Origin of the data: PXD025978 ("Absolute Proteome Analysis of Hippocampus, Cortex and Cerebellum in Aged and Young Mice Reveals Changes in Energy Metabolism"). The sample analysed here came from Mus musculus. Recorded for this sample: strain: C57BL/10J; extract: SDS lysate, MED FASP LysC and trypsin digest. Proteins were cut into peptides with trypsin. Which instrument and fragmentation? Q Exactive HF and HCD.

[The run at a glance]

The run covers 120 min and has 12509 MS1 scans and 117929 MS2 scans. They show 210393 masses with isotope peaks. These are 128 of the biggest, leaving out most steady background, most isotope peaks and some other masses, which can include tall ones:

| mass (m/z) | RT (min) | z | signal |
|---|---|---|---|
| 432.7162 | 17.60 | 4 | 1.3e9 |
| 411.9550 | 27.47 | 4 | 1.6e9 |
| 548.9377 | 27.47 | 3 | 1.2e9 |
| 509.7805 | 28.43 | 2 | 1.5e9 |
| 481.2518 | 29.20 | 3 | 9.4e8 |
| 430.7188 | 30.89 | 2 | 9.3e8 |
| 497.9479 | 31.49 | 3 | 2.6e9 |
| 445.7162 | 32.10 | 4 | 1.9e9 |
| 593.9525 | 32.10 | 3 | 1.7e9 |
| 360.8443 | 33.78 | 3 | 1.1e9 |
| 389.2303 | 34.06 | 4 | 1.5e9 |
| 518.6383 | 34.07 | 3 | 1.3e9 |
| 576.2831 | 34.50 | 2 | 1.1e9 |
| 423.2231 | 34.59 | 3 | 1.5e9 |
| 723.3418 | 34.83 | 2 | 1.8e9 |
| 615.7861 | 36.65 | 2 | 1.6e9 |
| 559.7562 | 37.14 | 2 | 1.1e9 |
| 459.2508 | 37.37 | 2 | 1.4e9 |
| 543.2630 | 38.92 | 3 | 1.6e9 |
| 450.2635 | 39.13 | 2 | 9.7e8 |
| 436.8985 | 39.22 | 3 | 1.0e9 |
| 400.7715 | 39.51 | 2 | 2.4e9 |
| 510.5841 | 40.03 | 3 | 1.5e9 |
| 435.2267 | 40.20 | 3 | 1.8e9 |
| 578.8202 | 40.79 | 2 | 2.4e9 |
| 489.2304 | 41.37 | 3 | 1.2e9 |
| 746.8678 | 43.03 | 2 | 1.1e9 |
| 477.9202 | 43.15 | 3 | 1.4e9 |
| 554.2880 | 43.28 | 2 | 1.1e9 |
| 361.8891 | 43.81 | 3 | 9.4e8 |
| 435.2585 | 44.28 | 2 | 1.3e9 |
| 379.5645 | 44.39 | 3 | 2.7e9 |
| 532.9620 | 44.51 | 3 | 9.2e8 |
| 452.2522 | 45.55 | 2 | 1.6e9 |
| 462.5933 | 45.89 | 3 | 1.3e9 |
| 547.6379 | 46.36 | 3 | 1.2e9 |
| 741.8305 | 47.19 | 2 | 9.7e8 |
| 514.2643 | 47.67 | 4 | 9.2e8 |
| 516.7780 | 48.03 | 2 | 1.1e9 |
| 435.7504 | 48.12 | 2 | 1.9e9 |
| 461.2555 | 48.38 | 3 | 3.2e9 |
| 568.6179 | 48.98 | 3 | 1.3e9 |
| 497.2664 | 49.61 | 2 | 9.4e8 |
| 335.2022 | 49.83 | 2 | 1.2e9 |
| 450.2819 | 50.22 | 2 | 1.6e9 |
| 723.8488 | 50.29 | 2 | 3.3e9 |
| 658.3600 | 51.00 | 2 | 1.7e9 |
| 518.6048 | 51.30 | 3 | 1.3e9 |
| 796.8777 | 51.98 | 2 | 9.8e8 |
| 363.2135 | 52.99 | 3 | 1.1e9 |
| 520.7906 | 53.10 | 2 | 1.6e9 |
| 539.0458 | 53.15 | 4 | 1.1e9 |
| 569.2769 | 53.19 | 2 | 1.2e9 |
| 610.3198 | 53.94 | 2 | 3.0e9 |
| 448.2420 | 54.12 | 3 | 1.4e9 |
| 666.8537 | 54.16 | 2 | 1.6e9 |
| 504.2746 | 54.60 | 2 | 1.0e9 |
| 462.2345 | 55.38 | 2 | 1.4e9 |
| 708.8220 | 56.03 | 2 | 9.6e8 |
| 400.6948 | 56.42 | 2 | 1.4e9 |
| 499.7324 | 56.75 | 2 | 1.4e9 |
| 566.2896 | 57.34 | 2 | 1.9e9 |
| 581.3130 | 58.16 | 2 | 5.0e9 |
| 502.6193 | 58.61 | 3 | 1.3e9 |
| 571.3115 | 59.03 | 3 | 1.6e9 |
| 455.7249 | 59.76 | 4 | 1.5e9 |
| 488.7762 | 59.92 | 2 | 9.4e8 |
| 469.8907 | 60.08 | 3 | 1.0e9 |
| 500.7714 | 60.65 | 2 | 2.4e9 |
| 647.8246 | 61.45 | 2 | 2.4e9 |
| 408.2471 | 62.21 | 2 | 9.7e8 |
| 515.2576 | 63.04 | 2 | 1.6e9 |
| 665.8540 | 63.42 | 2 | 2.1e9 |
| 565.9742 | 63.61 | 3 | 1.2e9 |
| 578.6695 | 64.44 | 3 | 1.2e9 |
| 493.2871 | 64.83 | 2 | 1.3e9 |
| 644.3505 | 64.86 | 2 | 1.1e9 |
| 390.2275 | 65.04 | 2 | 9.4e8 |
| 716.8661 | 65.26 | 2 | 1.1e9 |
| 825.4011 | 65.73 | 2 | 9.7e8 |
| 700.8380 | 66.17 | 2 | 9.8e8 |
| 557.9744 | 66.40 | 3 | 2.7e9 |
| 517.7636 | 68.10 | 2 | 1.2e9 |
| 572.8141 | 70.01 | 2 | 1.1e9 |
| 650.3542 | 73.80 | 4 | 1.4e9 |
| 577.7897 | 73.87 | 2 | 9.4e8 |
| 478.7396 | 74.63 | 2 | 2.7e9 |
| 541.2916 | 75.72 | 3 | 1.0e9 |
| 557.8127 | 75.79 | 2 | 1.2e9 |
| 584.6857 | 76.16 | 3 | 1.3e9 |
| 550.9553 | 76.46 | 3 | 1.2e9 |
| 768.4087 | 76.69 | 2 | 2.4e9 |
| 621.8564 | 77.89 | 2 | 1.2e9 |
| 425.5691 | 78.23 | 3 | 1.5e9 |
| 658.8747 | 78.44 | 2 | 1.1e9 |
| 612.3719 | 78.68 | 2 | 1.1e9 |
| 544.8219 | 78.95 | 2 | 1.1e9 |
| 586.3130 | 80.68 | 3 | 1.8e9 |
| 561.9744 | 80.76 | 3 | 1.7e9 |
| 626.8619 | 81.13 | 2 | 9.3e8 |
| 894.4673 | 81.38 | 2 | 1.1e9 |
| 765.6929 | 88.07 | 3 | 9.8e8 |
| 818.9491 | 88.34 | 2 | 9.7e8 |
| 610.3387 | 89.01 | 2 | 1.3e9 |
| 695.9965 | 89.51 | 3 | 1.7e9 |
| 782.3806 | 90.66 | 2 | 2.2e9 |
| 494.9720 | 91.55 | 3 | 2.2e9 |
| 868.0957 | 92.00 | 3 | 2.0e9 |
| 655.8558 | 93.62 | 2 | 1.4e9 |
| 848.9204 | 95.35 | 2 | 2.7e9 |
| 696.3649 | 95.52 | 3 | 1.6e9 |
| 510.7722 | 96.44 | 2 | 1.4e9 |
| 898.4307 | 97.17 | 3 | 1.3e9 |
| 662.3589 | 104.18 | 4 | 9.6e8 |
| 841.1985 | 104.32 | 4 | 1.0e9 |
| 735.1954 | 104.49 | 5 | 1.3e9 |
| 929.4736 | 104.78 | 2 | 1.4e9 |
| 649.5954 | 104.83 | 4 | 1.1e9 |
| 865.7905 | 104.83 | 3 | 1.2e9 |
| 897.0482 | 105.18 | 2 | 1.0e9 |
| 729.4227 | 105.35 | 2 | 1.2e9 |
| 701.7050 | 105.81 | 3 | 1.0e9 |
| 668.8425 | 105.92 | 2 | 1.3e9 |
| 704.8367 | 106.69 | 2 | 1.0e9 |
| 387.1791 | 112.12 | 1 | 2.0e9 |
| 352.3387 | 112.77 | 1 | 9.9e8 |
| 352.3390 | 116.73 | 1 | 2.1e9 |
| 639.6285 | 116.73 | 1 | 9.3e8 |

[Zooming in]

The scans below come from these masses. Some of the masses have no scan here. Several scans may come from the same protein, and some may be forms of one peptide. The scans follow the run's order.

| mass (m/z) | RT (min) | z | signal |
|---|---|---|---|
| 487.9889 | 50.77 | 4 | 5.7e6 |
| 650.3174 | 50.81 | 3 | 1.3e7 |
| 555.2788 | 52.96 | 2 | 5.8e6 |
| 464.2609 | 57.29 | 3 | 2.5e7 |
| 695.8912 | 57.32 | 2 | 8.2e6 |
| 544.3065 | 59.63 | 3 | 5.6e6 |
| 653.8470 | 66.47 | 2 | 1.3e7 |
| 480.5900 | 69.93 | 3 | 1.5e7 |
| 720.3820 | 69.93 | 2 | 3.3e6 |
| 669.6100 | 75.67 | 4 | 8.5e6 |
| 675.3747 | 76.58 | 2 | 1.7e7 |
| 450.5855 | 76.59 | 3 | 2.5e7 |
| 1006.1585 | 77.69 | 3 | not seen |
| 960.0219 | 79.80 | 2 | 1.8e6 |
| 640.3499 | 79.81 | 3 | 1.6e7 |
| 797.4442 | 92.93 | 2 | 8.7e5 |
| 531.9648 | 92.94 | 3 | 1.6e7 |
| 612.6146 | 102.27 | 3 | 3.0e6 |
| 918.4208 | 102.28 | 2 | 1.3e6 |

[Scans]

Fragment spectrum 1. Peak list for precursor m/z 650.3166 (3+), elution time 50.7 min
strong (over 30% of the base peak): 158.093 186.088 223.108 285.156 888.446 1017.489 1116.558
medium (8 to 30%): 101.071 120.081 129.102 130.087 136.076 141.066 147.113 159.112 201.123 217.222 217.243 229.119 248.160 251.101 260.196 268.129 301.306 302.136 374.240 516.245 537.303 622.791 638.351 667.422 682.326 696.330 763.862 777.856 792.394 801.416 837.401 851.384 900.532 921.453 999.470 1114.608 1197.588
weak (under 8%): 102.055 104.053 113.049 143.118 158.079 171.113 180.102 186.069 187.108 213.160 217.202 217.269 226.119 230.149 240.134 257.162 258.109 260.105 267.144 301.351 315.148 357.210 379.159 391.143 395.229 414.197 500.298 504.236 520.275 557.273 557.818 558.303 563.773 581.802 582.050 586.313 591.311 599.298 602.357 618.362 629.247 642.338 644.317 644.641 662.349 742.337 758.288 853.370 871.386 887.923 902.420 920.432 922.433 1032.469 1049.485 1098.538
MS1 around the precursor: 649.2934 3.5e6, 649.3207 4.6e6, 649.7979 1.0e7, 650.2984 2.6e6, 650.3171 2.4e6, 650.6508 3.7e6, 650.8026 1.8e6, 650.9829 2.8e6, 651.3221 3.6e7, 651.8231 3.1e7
Explained peaks:
147.113  y1
248.160  y2
395.229  y3
557.273  b9 2+
622.791  b10 2+
696.330  b11 2+
777.856  b12 2+
851.384  b13 2+
129.102  y1-H2O
130.087  y1-NH3
230.149  y2-H2O
887.923  y14-H2O 2+
644.317  prec-H2O 3+
644.641  prec-NH3 3+
101.071  imm. Q
102.055  imm. E
104.053  imm. M
120.081  imm. F
136.076  imm. Y
Suggested sequence: RRANQQETEMFYFTK 90%
Source protein: SLIT-ROBO Rho GTPase-activating protein 3 (Srgap3, Q812A2)

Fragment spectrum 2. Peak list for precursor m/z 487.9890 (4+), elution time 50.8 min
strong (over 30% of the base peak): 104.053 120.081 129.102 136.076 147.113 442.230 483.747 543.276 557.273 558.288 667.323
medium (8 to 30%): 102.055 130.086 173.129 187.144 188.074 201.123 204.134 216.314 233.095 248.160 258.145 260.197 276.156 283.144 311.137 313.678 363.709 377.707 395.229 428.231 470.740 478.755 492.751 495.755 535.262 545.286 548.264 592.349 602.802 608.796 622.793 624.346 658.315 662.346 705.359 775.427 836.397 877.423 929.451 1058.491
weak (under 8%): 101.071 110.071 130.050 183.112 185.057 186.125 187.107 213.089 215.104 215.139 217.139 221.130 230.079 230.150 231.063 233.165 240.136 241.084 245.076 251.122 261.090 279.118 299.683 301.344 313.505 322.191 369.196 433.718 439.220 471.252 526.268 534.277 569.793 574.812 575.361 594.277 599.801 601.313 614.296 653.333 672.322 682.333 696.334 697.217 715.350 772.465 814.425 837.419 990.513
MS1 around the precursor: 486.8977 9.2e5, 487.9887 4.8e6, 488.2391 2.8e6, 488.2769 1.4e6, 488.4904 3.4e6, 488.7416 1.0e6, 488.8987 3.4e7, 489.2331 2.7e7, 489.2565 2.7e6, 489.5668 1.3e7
The same neutral mass as scan 1, in a different charge state and at about the same time. The peaks in common include that scan's b9 2+, b10 2+, b11 2+, y1, y2 and y3.
Explained peaks:
147.113  y1
248.160  y2
395.229  y3
558.288  y4
705.359  y5
836.397  y6
313.678  b5 2+
377.707  b6 2+
442.230  b7 2+
492.751  b8 2+
557.273  b9 2+
622.793  b10 2+
696.334  b11 2+
129.102  y1-H2O
130.086  y1-NH3
230.150  y2-H2O
369.196  b6-NH3 2+
433.718  b7-NH3 2+
483.747  b8-H2O 2+
548.264  b9-H2O 2+
233.095  int. EM-CO
251.122  int. MF-CO
261.090  int. EM
279.118  int. MF
283.144  int. FY-CO
311.137  int. FY
101.071  imm. Q
102.055  imm. E
104.053  imm. M
120.081  imm. F
136.076  imm. Y
Suggested sequence: RRANQQETEMFYFTK 99%
Source protein: SLIT-ROBO Rho GTPase-activating protein 3 (Srgap3, Q812A2)

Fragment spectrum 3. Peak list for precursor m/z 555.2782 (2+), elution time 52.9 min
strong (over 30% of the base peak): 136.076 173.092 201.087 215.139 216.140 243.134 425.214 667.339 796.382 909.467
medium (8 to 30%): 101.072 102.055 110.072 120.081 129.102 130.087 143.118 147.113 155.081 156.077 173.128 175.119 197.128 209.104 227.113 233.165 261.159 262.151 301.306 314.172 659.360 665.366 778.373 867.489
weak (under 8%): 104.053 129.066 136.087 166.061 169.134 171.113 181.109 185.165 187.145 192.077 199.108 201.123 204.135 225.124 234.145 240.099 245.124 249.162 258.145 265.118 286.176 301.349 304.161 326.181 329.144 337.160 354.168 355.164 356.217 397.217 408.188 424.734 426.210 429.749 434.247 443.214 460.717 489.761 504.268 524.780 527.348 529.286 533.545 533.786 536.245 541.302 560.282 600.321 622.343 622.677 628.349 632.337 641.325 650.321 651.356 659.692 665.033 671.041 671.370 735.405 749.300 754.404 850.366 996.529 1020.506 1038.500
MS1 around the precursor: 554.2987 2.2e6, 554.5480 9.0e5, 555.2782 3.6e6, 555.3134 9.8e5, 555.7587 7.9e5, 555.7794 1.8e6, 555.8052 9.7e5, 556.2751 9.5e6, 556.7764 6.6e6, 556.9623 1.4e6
Explained peaks:
175.119  y1
262.151  y2
425.214  y3
667.339  y5
796.382  y6
909.467  y7
201.087  b2
314.172  b3
443.214  b4
245.124  y2-NH3
408.188  y3-NH3
536.245  y4-H2O
778.373  y6-H2O
1020.506  y8-H2O
173.092  a2
286.176  a3
215.139  int. EI-CO
225.124  int. EI-H2O
243.134  int. EI
356.217  int. IEL
102.055  imm. E
136.076  imm. Y
Suggested sequence: AEIELEYSR 99%
Source protein: SLIT-ROBO Rho GTPase-activating protein 3 (Srgap3, Q812A2)

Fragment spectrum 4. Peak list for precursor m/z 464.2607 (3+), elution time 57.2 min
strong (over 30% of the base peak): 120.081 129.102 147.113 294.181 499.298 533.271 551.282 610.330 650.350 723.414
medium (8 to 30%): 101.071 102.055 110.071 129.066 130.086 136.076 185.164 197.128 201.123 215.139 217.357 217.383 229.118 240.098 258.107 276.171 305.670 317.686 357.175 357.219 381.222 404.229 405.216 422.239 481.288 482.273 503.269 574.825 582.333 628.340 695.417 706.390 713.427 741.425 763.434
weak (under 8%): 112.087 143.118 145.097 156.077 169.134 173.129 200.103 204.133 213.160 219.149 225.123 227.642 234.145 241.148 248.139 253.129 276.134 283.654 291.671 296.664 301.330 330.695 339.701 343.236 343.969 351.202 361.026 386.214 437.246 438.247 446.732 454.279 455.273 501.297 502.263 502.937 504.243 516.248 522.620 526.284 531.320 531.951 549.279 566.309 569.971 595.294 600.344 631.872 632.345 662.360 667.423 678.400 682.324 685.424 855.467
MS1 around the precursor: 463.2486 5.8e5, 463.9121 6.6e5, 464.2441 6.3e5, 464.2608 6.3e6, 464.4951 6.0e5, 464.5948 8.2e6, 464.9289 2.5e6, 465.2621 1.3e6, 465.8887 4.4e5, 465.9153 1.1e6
Explained peaks:
147.113  y1
294.181  y2
422.239  y3
551.282  y4
650.350  y5
763.434  y6
574.825  y9 2+
628.340  b5
741.425  b6
129.102  y1-H2O
130.086  y1-NH3
276.171  y2-H2O
404.229  y3-H2O
405.216  y3-NH3
533.271  y4-H2O
632.345  y5-H2O
437.246  y7-H2O 2+
566.309  y9-NH3 2+
225.123  b2-H2O
381.222  b3-H2O
482.273  b4-H2O
610.330  b5-H2O
305.670  b5-H2O 2+
723.414  b6-H2O
102.055  a1
215.139  a2
600.344  a5
713.427  a6
185.164  int. LV-CO
201.123  int. VE-CO
213.160  int. LV
229.118  int. VE
240.098  int. EQ-H2O
248.139  int. QF-CO
258.107  int. EQ
276.134  int. QF
357.175  int. VEQ
386.214  int. RTQ
499.298  int. IRTQ
504.243  int. VEQF
101.071  imm. Q
112.087  imm. R-NH3
120.081  imm. F
Suggested sequence: EIRTQLVEQFK 99%
Source protein: SLIT-ROBO Rho GTPase-activating protein 3 (Srgap3, Q812A2)

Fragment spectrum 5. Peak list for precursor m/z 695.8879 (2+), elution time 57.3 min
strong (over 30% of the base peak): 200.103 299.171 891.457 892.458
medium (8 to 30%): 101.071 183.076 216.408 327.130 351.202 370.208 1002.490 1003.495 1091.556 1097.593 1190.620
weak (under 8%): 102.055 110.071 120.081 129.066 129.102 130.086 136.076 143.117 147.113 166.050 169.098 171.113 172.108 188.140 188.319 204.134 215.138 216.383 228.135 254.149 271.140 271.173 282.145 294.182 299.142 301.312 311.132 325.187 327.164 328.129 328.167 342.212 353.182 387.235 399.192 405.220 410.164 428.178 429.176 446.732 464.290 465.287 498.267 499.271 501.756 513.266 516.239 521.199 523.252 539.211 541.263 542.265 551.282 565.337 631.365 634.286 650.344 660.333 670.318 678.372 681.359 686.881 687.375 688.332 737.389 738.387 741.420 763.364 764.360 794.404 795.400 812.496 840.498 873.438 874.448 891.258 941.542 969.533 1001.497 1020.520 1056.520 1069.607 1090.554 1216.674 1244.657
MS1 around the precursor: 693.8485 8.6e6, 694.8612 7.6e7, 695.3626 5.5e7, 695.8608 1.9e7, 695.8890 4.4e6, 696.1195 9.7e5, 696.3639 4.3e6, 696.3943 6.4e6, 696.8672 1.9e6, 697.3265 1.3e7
Same neutral mass as scan 4, in a different charge state and at about the same time. Shared peaks include scan 4's b6, y1, y2, y4 and y5.
Explained peaks:
147.113  y1
294.182  y2
551.282  y4
650.344  y5
631.365  y10 2+
741.420  b6
840.498  b7
969.533  b8
1097.593  b9
1244.657  b10
129.102  y1-H2O
130.086  y1-NH3
102.055  a1
215.138  a2
812.496  a7
941.542  a8
686.881  prec-H2O 2+
687.375  prec-NH3 2+
101.071  imm. Q
120.081  imm. F
Suggested sequence: EIRTQLVEQFK 90%
Source protein: SLIT-ROBO Rho GTPase-activating protein 3 (Srgap3, Q812A2)
Looks chimeric with: AQVAQPGGDTIFGK, 2+, precursor 694.86. Ions: b2 200.103, y2 204.134, b3 299.171, y3 351.202, b4 370.208, b5 498.267, y5 565.337, y8 794.404, y9 891.457, y11 1090.554

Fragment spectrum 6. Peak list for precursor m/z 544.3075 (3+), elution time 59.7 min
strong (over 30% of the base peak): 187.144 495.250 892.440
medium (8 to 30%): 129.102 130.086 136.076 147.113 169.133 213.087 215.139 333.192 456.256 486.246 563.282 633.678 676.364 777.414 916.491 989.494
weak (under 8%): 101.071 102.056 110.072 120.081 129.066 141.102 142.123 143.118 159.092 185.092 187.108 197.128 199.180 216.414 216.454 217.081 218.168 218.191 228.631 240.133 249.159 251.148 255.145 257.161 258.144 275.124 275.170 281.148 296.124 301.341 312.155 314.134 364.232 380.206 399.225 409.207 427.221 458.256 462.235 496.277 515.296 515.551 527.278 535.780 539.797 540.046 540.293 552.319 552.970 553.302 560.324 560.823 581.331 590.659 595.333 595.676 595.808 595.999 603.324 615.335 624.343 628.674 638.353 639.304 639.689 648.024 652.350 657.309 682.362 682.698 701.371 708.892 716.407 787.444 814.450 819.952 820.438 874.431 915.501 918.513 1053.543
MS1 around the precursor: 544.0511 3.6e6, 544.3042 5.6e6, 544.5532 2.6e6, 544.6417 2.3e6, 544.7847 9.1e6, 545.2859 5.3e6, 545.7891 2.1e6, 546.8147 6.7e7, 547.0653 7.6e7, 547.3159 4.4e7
Explained peaks:
456.256  y4
228.631  y4 2+
603.324  y5
716.407  y6
787.444  y7
916.491  y8
1053.543  y9
527.278  y9 2+
595.808  y10 2+
652.350  y11 2+
708.892  y12 2+
215.139  b2
915.501  b8
458.256  b8 2+
255.145  y2-NH3
197.128  b2-H2O
187.144  a2
102.056  imm. E
110.072  imm. H
120.081  imm. F
Suggested sequence: TIIIHHEAIFPSPR 99%
Source protein: SLIT-ROBO Rho GTPase-activating protein 3 (Srgap3, Q812A2)

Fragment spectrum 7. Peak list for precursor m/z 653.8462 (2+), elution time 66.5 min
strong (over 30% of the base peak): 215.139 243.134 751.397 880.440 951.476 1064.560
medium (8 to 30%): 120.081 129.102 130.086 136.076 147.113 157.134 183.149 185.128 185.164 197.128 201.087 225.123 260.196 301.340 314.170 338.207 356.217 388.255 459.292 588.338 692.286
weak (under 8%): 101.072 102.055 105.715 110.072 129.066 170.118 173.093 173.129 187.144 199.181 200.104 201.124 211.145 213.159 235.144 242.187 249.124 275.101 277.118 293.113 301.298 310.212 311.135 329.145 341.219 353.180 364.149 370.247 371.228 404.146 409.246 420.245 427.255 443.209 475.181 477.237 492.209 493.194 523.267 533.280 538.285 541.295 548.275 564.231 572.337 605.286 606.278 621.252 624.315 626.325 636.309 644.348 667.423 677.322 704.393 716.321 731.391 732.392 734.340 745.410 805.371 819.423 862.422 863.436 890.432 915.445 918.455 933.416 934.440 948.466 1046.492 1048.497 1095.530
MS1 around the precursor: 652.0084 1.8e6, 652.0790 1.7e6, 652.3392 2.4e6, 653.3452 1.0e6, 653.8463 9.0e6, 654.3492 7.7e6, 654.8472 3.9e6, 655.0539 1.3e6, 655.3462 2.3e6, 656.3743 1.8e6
Explained peaks:
147.113  y1
260.196  y2
388.255  y3
459.292  y4
588.338  y5
751.397  y6
880.440  y7
951.476  y8
1064.560  y9
243.134  b2
356.217  b3
427.255  b4
129.102  y1-H2O
130.086  y1-NH3
242.187  y2-H2O
370.247  y3-H2O
371.228  y3-NH3
862.422  y7-H2O
225.123  b2-H2O
338.207  b3-H2O
409.246  b4-H2O
538.285  b5-H2O
102.055  a1
215.139  a2
157.134  int. IA-CO
173.093  int. AE-CO
185.128  int. IA
200.104  int. AQ
201.087  int. AE
275.101  int. EY-H2O
293.113  int. EY
311.135  int. EAQ-H2O
314.170  int. IAE
329.145  int. EAQ
364.149  int. AEY
477.237  int. IAEY
492.209  int. YEAQ
493.194  int. AEYE
101.072  imm. Q
136.076  imm. Y
Suggested sequence: EIIAEYEAQIK 99%
Source protein: SLIT-ROBO Rho GTPase-activating protein 3 (Srgap3, Q812A2)
Looks chimeric with: IVFEDGNISVSK, 2+, precursor 654.34. Ions: b2 213.159, y4 420.245, y7 704.393, y8 819.423, y9 948.466, y10 1095.530

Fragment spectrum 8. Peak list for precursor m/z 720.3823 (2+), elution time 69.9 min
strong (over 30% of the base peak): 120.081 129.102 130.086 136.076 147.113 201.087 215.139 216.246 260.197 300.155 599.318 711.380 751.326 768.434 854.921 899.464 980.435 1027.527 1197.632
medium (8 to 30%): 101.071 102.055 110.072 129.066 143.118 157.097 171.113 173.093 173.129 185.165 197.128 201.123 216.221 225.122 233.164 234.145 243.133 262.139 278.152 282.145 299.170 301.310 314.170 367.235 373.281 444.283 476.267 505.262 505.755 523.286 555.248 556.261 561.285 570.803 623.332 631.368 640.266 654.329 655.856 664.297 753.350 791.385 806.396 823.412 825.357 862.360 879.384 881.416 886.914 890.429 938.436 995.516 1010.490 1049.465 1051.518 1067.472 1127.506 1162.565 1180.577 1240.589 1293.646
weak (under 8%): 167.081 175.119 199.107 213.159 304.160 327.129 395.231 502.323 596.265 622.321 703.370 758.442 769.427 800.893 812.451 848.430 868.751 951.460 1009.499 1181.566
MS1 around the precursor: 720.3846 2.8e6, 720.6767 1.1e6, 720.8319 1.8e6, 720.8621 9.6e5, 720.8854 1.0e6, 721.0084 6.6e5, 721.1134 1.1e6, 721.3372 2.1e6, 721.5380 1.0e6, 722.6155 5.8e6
Explained peaks:
147.113  y1
260.197  y2
373.281  y3
502.323  y4
631.368  y5
768.434  y6
899.464  y7
1027.527  y8
570.803  y9 2+
1197.632  y10
599.318  y10 2+
655.856  y11 2+
243.133  b2
300.155  b3
938.436  b8
1067.472  b9
1180.577  b10
1293.646  b11
129.102  y1-H2O
130.086  y1-NH3
1009.499  y8-H2O
1010.490  y8-NH3
505.262  y8-H2O 2+
505.755  y8-NH3 2+
225.122  b2-H2O
282.145  b3-H2O
395.231  b4-H2O
523.286  b5-H2O
654.329  b6-H2O
791.385  b7-H2O
1049.465  b9-H2O
1162.565  b10-H2O
102.055  a1
215.139  a2
711.380  prec-H2O 2+
143.118  int. IG-CO
171.113  int. IG
299.170  int. GLQ
101.071  imm. Q
110.072  imm. H
Suggested sequence: EIGLQMHEELLK 99%
Source protein: SLIT-ROBO Rho GTPase-activating protein 3 (Srgap3, Q812A2)
Looks chimeric with: AELFTQSCADLDK, 2+, precursor 720.84. Ions: b2 201.087, y2 262.139, b3 314.170, y5 561.285, y6 664.297, y7 751.326, y8 879.384, y9 980.435, y10 1127.506, y11 1240.589

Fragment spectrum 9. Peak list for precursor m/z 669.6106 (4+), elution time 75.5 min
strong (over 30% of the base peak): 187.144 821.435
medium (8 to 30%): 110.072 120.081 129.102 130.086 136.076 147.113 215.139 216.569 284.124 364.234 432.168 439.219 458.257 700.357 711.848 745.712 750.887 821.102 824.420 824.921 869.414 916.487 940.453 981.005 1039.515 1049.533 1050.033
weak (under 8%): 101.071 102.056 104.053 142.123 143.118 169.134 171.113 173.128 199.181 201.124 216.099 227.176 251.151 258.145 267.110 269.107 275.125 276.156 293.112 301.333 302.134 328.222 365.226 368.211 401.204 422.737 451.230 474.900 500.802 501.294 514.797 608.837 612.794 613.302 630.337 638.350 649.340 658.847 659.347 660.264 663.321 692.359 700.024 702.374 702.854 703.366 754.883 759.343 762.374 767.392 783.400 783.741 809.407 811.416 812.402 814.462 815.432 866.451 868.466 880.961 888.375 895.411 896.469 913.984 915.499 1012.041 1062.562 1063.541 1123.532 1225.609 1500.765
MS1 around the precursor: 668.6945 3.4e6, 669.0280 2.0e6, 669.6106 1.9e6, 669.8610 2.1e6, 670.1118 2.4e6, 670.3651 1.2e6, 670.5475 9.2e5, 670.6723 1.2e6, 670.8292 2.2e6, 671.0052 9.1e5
Compared with scan 6, this peptide measures about 1044.51 Da heavier. Shared peaks include scan 6's b2, b8 and b8 2+. Moved by the same mass, divided by the ion's charge: that scan's y4 to 1500.765 (y13 here), y4 2+ to 750.887 (y13 2+ here), y9 2+ to 1049.533 (y18 2+ here).
Explained peaks:
147.113  y1
276.156  y2
439.219  y3
692.359  y6
1063.541  y9
658.847  y11 2+
1500.765  y13
750.887  y13 2+
824.420  y14 2+
880.961  y15 2+
916.487  y16 2+
981.005  y17 2+
1049.533  y18 2+
700.024  y18 3+
745.712  y19 3+
783.400  y20 3+
821.102  y21 3+
215.139  b2
328.222  b3
422.737  b7 2+
915.499  b8
458.257  b8 2+
514.797  b9 2+
129.102  y1-H2O
130.086  y1-NH3
258.145  y2-H2O
1012.041  b18-H2O 2+
187.144  a2
199.181  int. II-CO
227.176  int. II
251.151  int. IH
267.110  int. HE
275.125  int. HH
284.124  int. EGP
293.112  int. YE
364.234  int. IIH
451.230  int. HEAI
501.294  int. IIHH
102.056  imm. E
110.072  imm. H
120.081  imm. F
136.076  imm. Y
659.347  y11 2+ isotope
700.357  y18 3+ isotope
783.741  y20 3+ isotope
821.435  y21 3+ isotope
824.921  y14 2+ isotope
1050.033  y18 2+ isotope
Suggested sequence: TIIIHHEAIFPSPRELEGPVYEK 99%
Source protein: SLIT-ROBO Rho GTPase-activating protein 3 (Srgap3, Q812A2)

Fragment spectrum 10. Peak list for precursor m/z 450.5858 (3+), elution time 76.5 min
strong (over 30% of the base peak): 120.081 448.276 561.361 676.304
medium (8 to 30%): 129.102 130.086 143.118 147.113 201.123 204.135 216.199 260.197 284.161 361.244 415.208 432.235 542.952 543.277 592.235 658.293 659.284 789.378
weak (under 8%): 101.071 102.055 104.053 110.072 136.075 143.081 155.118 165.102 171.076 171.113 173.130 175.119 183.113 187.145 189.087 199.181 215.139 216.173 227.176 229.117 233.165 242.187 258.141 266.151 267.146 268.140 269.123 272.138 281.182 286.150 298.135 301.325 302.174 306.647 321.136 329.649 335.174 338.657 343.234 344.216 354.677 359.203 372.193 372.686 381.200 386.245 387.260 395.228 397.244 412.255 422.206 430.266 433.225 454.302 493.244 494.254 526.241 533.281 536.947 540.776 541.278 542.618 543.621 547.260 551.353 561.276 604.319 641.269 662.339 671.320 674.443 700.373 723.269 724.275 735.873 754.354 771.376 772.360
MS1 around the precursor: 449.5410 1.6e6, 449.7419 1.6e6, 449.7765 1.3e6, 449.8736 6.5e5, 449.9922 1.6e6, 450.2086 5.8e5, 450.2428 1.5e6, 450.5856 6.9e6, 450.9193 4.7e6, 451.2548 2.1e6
Explained peaks:
147.113  y1
260.197  y2
361.244  y3
448.276  y4
561.361  y5
281.182  y5 2+
674.443  y6
286.150  b2
433.225  b3
561.276  b4
676.304  b5
338.657  b5 2+
789.378  b6
129.102  y1-H2O
130.086  y1-NH3
242.187  y2-H2O
343.234  y3-H2O
344.216  y3-NH3
430.266  y4-H2O
268.140  b2-H2O
269.123  b2-NH3
415.208  b3-H2O
272.138  b4-H2O 2+
658.293  b5-H2O
659.284  b5-NH3
329.649  b5-H2O 2+
771.376  b6-H2O
772.360  b6-NH3
102.055  a1
533.281  a4
171.076  int. ST-H2O
173.130  int. IS-CO
183.113  int. IS-H2O
187.145  int. TI-CO
189.087  int. ST
199.181  int. LI-CO
201.123  int. IS
215.139  int. TI
227.176  int. LI
229.117  int. DL
432.235  int. RFQ
547.260  int. RFQD
101.071  imm. Q
120.081  imm. F
Suggested sequence: ERFQDLISTIK 99%
Source protein: SLIT-ROBO Rho GTPase-activating protein 3 (Srgap3, Q812A2)

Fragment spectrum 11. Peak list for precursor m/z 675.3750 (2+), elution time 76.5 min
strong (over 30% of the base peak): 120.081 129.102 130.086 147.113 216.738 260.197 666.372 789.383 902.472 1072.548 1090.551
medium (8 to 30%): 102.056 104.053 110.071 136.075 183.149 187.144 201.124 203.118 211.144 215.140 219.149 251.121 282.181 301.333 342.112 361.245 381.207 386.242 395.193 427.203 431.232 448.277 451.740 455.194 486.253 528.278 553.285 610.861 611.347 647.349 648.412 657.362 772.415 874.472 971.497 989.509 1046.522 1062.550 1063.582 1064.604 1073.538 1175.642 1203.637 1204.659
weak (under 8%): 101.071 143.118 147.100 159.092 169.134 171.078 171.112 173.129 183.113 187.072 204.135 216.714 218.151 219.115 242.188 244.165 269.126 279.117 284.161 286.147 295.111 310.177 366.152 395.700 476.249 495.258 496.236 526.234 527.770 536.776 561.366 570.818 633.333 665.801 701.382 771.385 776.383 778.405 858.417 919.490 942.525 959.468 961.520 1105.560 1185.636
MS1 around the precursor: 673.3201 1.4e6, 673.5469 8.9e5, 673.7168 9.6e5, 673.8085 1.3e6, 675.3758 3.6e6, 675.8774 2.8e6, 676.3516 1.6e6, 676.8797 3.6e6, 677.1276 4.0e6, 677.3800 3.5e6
The same neutral mass as scan 10, at another charge and at about the same time. Recurring here: scan 10's b2, b6, y1, y2, y3, y4 and y5.
Explained peaks:
147.113  y1
260.197  y2
361.245  y3
448.277  y4
561.366  y5
1064.604  y9
610.861  y10 2+
286.147  b2
789.383  b6
395.193  b6 2+
902.472  b7
451.740  b7 2+
989.509  b8
495.258  b8 2+
1090.551  b9
1203.637  b10
129.102  y1-H2O
130.086  y1-NH3
242.188  y2-H2O
269.126  b2-NH3
771.385  b6-H2O
971.497  b8-H2O
486.253  b8-H2O 2+
1072.548  b9-H2O
1073.538  b9-NH3
536.776  b9-H2O 2+
1185.636  b10-H2O
102.056  a1
874.472  a7
1175.642  a10
666.372  prec-H2O 2+
173.129  int. IS-CO
183.113  int. IS-H2O
187.144  int. TI-CO
201.124  int. IS
215.140  int. TI
101.071  imm. Q
120.081  imm. F
Suggested sequence: ERFQDLISTIK 99%
Source protein: SLIT-ROBO Rho GTPase-activating protein 3 (Srgap3, Q812A2)

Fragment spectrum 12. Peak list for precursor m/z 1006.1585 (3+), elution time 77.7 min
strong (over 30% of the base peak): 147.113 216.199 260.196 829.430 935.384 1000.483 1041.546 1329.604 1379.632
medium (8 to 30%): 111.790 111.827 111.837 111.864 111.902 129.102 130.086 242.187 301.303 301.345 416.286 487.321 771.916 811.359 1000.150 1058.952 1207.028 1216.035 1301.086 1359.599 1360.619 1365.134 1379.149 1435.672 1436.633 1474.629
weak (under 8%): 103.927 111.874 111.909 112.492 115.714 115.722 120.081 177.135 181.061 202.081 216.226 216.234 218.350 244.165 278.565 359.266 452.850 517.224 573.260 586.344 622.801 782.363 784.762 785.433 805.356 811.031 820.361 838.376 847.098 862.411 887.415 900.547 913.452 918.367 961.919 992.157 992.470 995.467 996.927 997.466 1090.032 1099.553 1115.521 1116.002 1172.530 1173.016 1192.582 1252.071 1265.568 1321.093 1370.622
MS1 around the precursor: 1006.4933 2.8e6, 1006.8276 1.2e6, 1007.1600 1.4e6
Explained peaks:
147.113  y1
260.196  y2
359.266  y3
416.286  y4
487.321  y5
244.165  y5 2+
900.547  y9
586.344  y11 2+
771.916  y14 2+
829.430  y15 2+
1041.546  y19 2+
202.081  b2
820.361  b7
935.384  b8
573.260  b10 2+
622.801  b11 2+
1359.599  b12
1474.629  b13
1058.952  b18 2+
1115.521  b19 2+
1172.530  b20 2+
1216.035  b21 2+
1265.568  b22 2+
1301.086  b23 2+
1329.604  b24 2+
1379.149  b25 2+
1435.672  b26 2+
129.102  y1-H2O
130.086  y1-NH3
242.187  y2-H2O
1090.032  y20-H2O 2+
918.367  b8-NH3
1207.028  b21-H2O 2+
1321.093  b24-NH3 2+
1370.622  b25-NH3 2+
1000.150  prec-H2O 3+
1000.483  prec-NH3 3+
120.081  imm. F
Suggested sequence: NSFERGEDPLVDDQNERDINSVAGVLK 99%
Source protein: SLIT-ROBO Rho GTPase-activating protein 3 (Srgap3, Q812A2)

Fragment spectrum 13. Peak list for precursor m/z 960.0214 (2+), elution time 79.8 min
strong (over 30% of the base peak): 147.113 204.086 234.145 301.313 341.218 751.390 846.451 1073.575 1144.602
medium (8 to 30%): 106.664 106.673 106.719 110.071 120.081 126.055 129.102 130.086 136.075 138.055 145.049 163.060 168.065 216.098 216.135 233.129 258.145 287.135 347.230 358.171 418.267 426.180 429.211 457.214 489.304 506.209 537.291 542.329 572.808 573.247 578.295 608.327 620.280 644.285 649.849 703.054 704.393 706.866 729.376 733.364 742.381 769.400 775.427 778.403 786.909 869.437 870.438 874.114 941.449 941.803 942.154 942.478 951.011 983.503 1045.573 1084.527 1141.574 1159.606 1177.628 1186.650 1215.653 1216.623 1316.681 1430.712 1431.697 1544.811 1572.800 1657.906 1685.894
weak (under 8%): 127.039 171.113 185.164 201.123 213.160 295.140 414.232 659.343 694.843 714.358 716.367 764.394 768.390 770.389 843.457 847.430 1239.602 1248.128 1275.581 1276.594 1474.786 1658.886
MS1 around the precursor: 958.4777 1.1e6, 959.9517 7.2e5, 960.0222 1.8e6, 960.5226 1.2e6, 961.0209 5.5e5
Explained peaks:
147.113  y1
234.145  y2
347.230  y3
418.267  y4
489.304  y5
704.393  y7
775.427  y8
457.214  b4
620.280  b5
733.364  b6
846.451  b7
1073.575  b9
537.291  b9 2+
1144.602  b10
572.808  b10 2+
1215.653  b11
608.327  b11 2+
1316.681  b12
751.390  b14 2+
1572.800  b15
786.909  b15 2+
1685.894  b16
843.457  b16 2+
129.102  y1-H2O
130.086  y1-NH3
216.135  y2-H2O
942.478  b8-H2O
649.849  b12-H2O 2+
706.866  b13-H2O 2+
742.381  b14-H2O 2+
778.403  b15-NH3 2+
1045.573  a9
1544.811  a15
1657.906  a16
951.011  prec-H2O 2+
201.123  int. IS
216.098  int. TN
287.135  int. ATN
341.218  int. LLN
358.171  int. AATN
136.075  imm. Y
Suggested sequence: ARNDYLLNLAATNAAISK 99%
Source protein: SLIT-ROBO Rho GTPase-activating protein 3 (Srgap3, Q812A2)

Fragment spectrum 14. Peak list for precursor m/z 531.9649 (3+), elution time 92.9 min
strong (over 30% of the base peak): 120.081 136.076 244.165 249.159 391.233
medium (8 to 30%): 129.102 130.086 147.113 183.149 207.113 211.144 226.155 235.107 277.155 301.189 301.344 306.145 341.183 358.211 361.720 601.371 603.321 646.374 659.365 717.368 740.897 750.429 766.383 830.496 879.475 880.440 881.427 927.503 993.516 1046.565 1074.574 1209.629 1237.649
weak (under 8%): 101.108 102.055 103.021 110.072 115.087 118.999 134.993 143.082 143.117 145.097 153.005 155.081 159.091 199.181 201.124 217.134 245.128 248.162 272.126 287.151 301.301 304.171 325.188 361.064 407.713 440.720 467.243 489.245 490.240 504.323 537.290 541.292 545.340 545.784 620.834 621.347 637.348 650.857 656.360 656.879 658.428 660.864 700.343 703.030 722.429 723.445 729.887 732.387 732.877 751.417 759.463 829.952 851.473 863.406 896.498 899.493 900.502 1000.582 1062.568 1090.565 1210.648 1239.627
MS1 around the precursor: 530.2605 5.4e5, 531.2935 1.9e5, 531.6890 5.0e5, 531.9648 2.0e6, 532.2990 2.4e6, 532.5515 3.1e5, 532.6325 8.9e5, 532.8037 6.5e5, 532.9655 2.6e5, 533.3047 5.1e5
Explained peaks:
147.113  y1
244.165  y2
391.233  y3
504.323  y4
601.371  y5
301.189  y5 2+
358.211  y6 2+
659.365  y11 2+
740.897  y12 2+
277.155  b2
637.348  b5
750.429  b6
879.475  b7
993.516  b8
1090.565  b9
545.784  b9 2+
129.102  y1-H2O
130.086  y1-NH3
226.155  y2-H2O
650.857  y11-NH3 2+
732.387  y12-NH3 2+
249.159  a2
851.473  a7
1062.568  a9
183.149  int. PL-CO
211.144  int. PL
217.134  int. FP-CO
245.128  int. FP
325.188  int. NPL
467.243  int. YFR
101.108  imm. K
102.055  imm. E
120.081  imm. F
136.076  imm. Y
Suggested sequence: LYFRGLENPLFPK 99%
Source protein: SLIT-ROBO Rho GTPase-activating protein 3 (Srgap3, Q812A2) (or a close relative)

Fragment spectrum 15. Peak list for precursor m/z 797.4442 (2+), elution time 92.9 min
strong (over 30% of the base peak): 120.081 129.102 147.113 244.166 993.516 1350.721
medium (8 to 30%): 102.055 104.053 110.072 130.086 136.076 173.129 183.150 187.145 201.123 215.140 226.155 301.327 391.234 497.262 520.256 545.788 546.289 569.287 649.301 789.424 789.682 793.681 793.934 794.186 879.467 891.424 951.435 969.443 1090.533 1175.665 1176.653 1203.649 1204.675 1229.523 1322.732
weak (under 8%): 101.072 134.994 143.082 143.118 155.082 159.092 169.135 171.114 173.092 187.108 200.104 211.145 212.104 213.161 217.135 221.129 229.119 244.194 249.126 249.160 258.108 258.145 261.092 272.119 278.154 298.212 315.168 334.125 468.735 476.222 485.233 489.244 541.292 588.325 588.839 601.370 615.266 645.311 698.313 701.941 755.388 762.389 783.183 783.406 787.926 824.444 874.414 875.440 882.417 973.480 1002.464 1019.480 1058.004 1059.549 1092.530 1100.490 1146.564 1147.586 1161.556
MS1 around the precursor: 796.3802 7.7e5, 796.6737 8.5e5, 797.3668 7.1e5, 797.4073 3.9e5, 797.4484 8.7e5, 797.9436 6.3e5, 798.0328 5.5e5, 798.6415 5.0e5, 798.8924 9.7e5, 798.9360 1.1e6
The same neutral mass as scan 14, at another charge and at about the same time. The peaks in common include that scan's b7, b8, b9 2+, y1, y2, y3 and y5.
Explained peaks:
147.113  y1
244.166  y2
391.234  y3
601.370  y5
879.467  b7
993.516  b8
497.262  b8 2+
545.788  b9 2+
1203.649  b10
1350.721  b11
129.102  y1-H2O
130.086  y1-NH3
226.155  y2-H2O
249.160  a2
1175.665  a10
1322.732  a11
102.055  imm. E
120.081  imm. F
136.076  imm. Y
546.289  b9 2+ isotope
Suggested sequence: LYFRGLENPLFPK 99%
Source protein: SLIT-ROBO Rho GTPase-activating protein 3 (Srgap3, Q812A2) (or a close relative)

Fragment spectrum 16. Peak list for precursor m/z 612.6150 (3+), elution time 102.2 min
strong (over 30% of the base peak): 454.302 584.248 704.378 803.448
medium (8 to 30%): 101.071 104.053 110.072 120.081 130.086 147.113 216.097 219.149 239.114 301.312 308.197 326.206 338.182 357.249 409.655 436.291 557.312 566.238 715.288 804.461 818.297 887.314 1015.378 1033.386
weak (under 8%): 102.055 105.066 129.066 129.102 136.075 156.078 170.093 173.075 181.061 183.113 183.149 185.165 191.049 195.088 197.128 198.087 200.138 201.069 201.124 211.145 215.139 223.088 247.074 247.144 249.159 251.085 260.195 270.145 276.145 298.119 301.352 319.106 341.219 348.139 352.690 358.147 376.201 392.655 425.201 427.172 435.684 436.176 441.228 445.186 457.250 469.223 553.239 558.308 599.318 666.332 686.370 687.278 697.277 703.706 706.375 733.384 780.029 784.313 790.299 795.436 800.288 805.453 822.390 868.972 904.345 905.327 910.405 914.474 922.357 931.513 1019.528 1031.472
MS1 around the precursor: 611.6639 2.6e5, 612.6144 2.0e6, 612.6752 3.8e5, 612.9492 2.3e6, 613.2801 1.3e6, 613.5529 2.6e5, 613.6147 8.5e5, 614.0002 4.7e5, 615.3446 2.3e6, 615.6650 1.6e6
Explained peaks:
147.113  y1
260.195  y2
357.249  y3
454.302  y4
557.312  y5
704.378  y6
352.690  y6 2+
803.448  y7
931.513  y8
239.114  b2
338.182  b3
469.223  b4
584.248  b5
715.288  b6
358.147  b6 2+
818.297  b7
409.655  b7 2+
905.327  b8
1033.386  b9
129.102  y1-H2O
130.086  y1-NH3
436.291  y4-H2O
914.474  y8-NH3
566.238  b5-H2O
697.277  b6-H2O
800.288  b7-H2O
887.314  b8-H2O
1015.378  b9-H2O
441.228  a4
790.299  a7
173.075  int. CP-CO
183.113  int. TV-H2O
183.149  int. PL-CO
191.049  int. CS
198.087  int. SQ-H2O
201.069  int. CP
201.124  int. TV
211.145  int. PL
216.097  int. SQ
219.149  int. VF-CO
223.088  int. FC-CO
247.074  int. MD
247.144  int. VF
251.085  int. FC
298.119  int. CPP
308.197  int. PPL
319.106  int. CSQ
348.139  int. FCP
101.071  imm. Q
104.053  imm. M
110.072  imm. H
120.081  imm. F
Suggested sequence: HTVMDMCSQVFCPPLK 99%
Source protein: SLIT-ROBO Rho GTPase-activating protein 3 (Srgap3, Q812A2)

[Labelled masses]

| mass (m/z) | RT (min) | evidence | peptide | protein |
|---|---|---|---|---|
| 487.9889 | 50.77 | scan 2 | RRANQQETEMFYFTK | Srgap3 |
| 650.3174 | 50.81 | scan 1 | RRANQQETEMFYFTK | Srgap3 |
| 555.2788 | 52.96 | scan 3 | AEIELEYSR | Srgap3 |
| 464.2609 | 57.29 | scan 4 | EIRTQLVEQFK | Srgap3 |
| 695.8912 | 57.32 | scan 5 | EIRTQLVEQFK | Srgap3 |
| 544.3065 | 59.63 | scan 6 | TIIIHHEAIFPSPR | Srgap3 |
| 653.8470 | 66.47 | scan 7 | EIIAEYEAQIK | Srgap3 |
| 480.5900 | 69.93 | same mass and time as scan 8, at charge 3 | EIGLQMHEELLK | Srgap3 |
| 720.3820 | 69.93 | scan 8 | EIGLQMHEELLK | Srgap3 |
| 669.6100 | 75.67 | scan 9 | TIIIHHEAIFPSPRELEGPVYEK | Srgap3 |
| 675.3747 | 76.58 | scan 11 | ERFQDLISTIK | Srgap3 |
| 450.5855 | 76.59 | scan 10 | ERFQDLISTIK | Srgap3 |
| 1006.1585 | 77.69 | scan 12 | NSFERGEDPLVDDQNERDINSVAGVLK | Srgap3 |
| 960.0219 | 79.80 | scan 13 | ARNDYLLNLAATNAAISK | Srgap3 |
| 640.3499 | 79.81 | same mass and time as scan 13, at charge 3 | ARNDYLLNLAATNAAISK | Srgap3 |
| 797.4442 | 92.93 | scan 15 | LYFRGLENPLFPK | Srgap3 (or a close relative) |
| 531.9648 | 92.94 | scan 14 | LYFRGLENPLFPK | Srgap3 (or a close relative) |
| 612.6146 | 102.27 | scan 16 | HTVMDMCSQVFCPPLK | Srgap3 |
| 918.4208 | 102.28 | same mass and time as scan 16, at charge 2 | HTVMDMCSQVFCPPLK | Srgap3 |

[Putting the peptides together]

- Scans 1, 2, 3, 4, 5, 6, 7, 8, 9, 10, 11, 12, 13, 14, 15 and 16: 12 peptides of SLIT-ROBO Rho GTPase-activating protein 3 (Srgap3, Q812A2). These scans cover residues 12-33, 57-65, 144-155, 239-256, 316-331, 428-442, 555-605 and 685-707 of its 1099 residues. 1 of the peptides could also come from a close relative.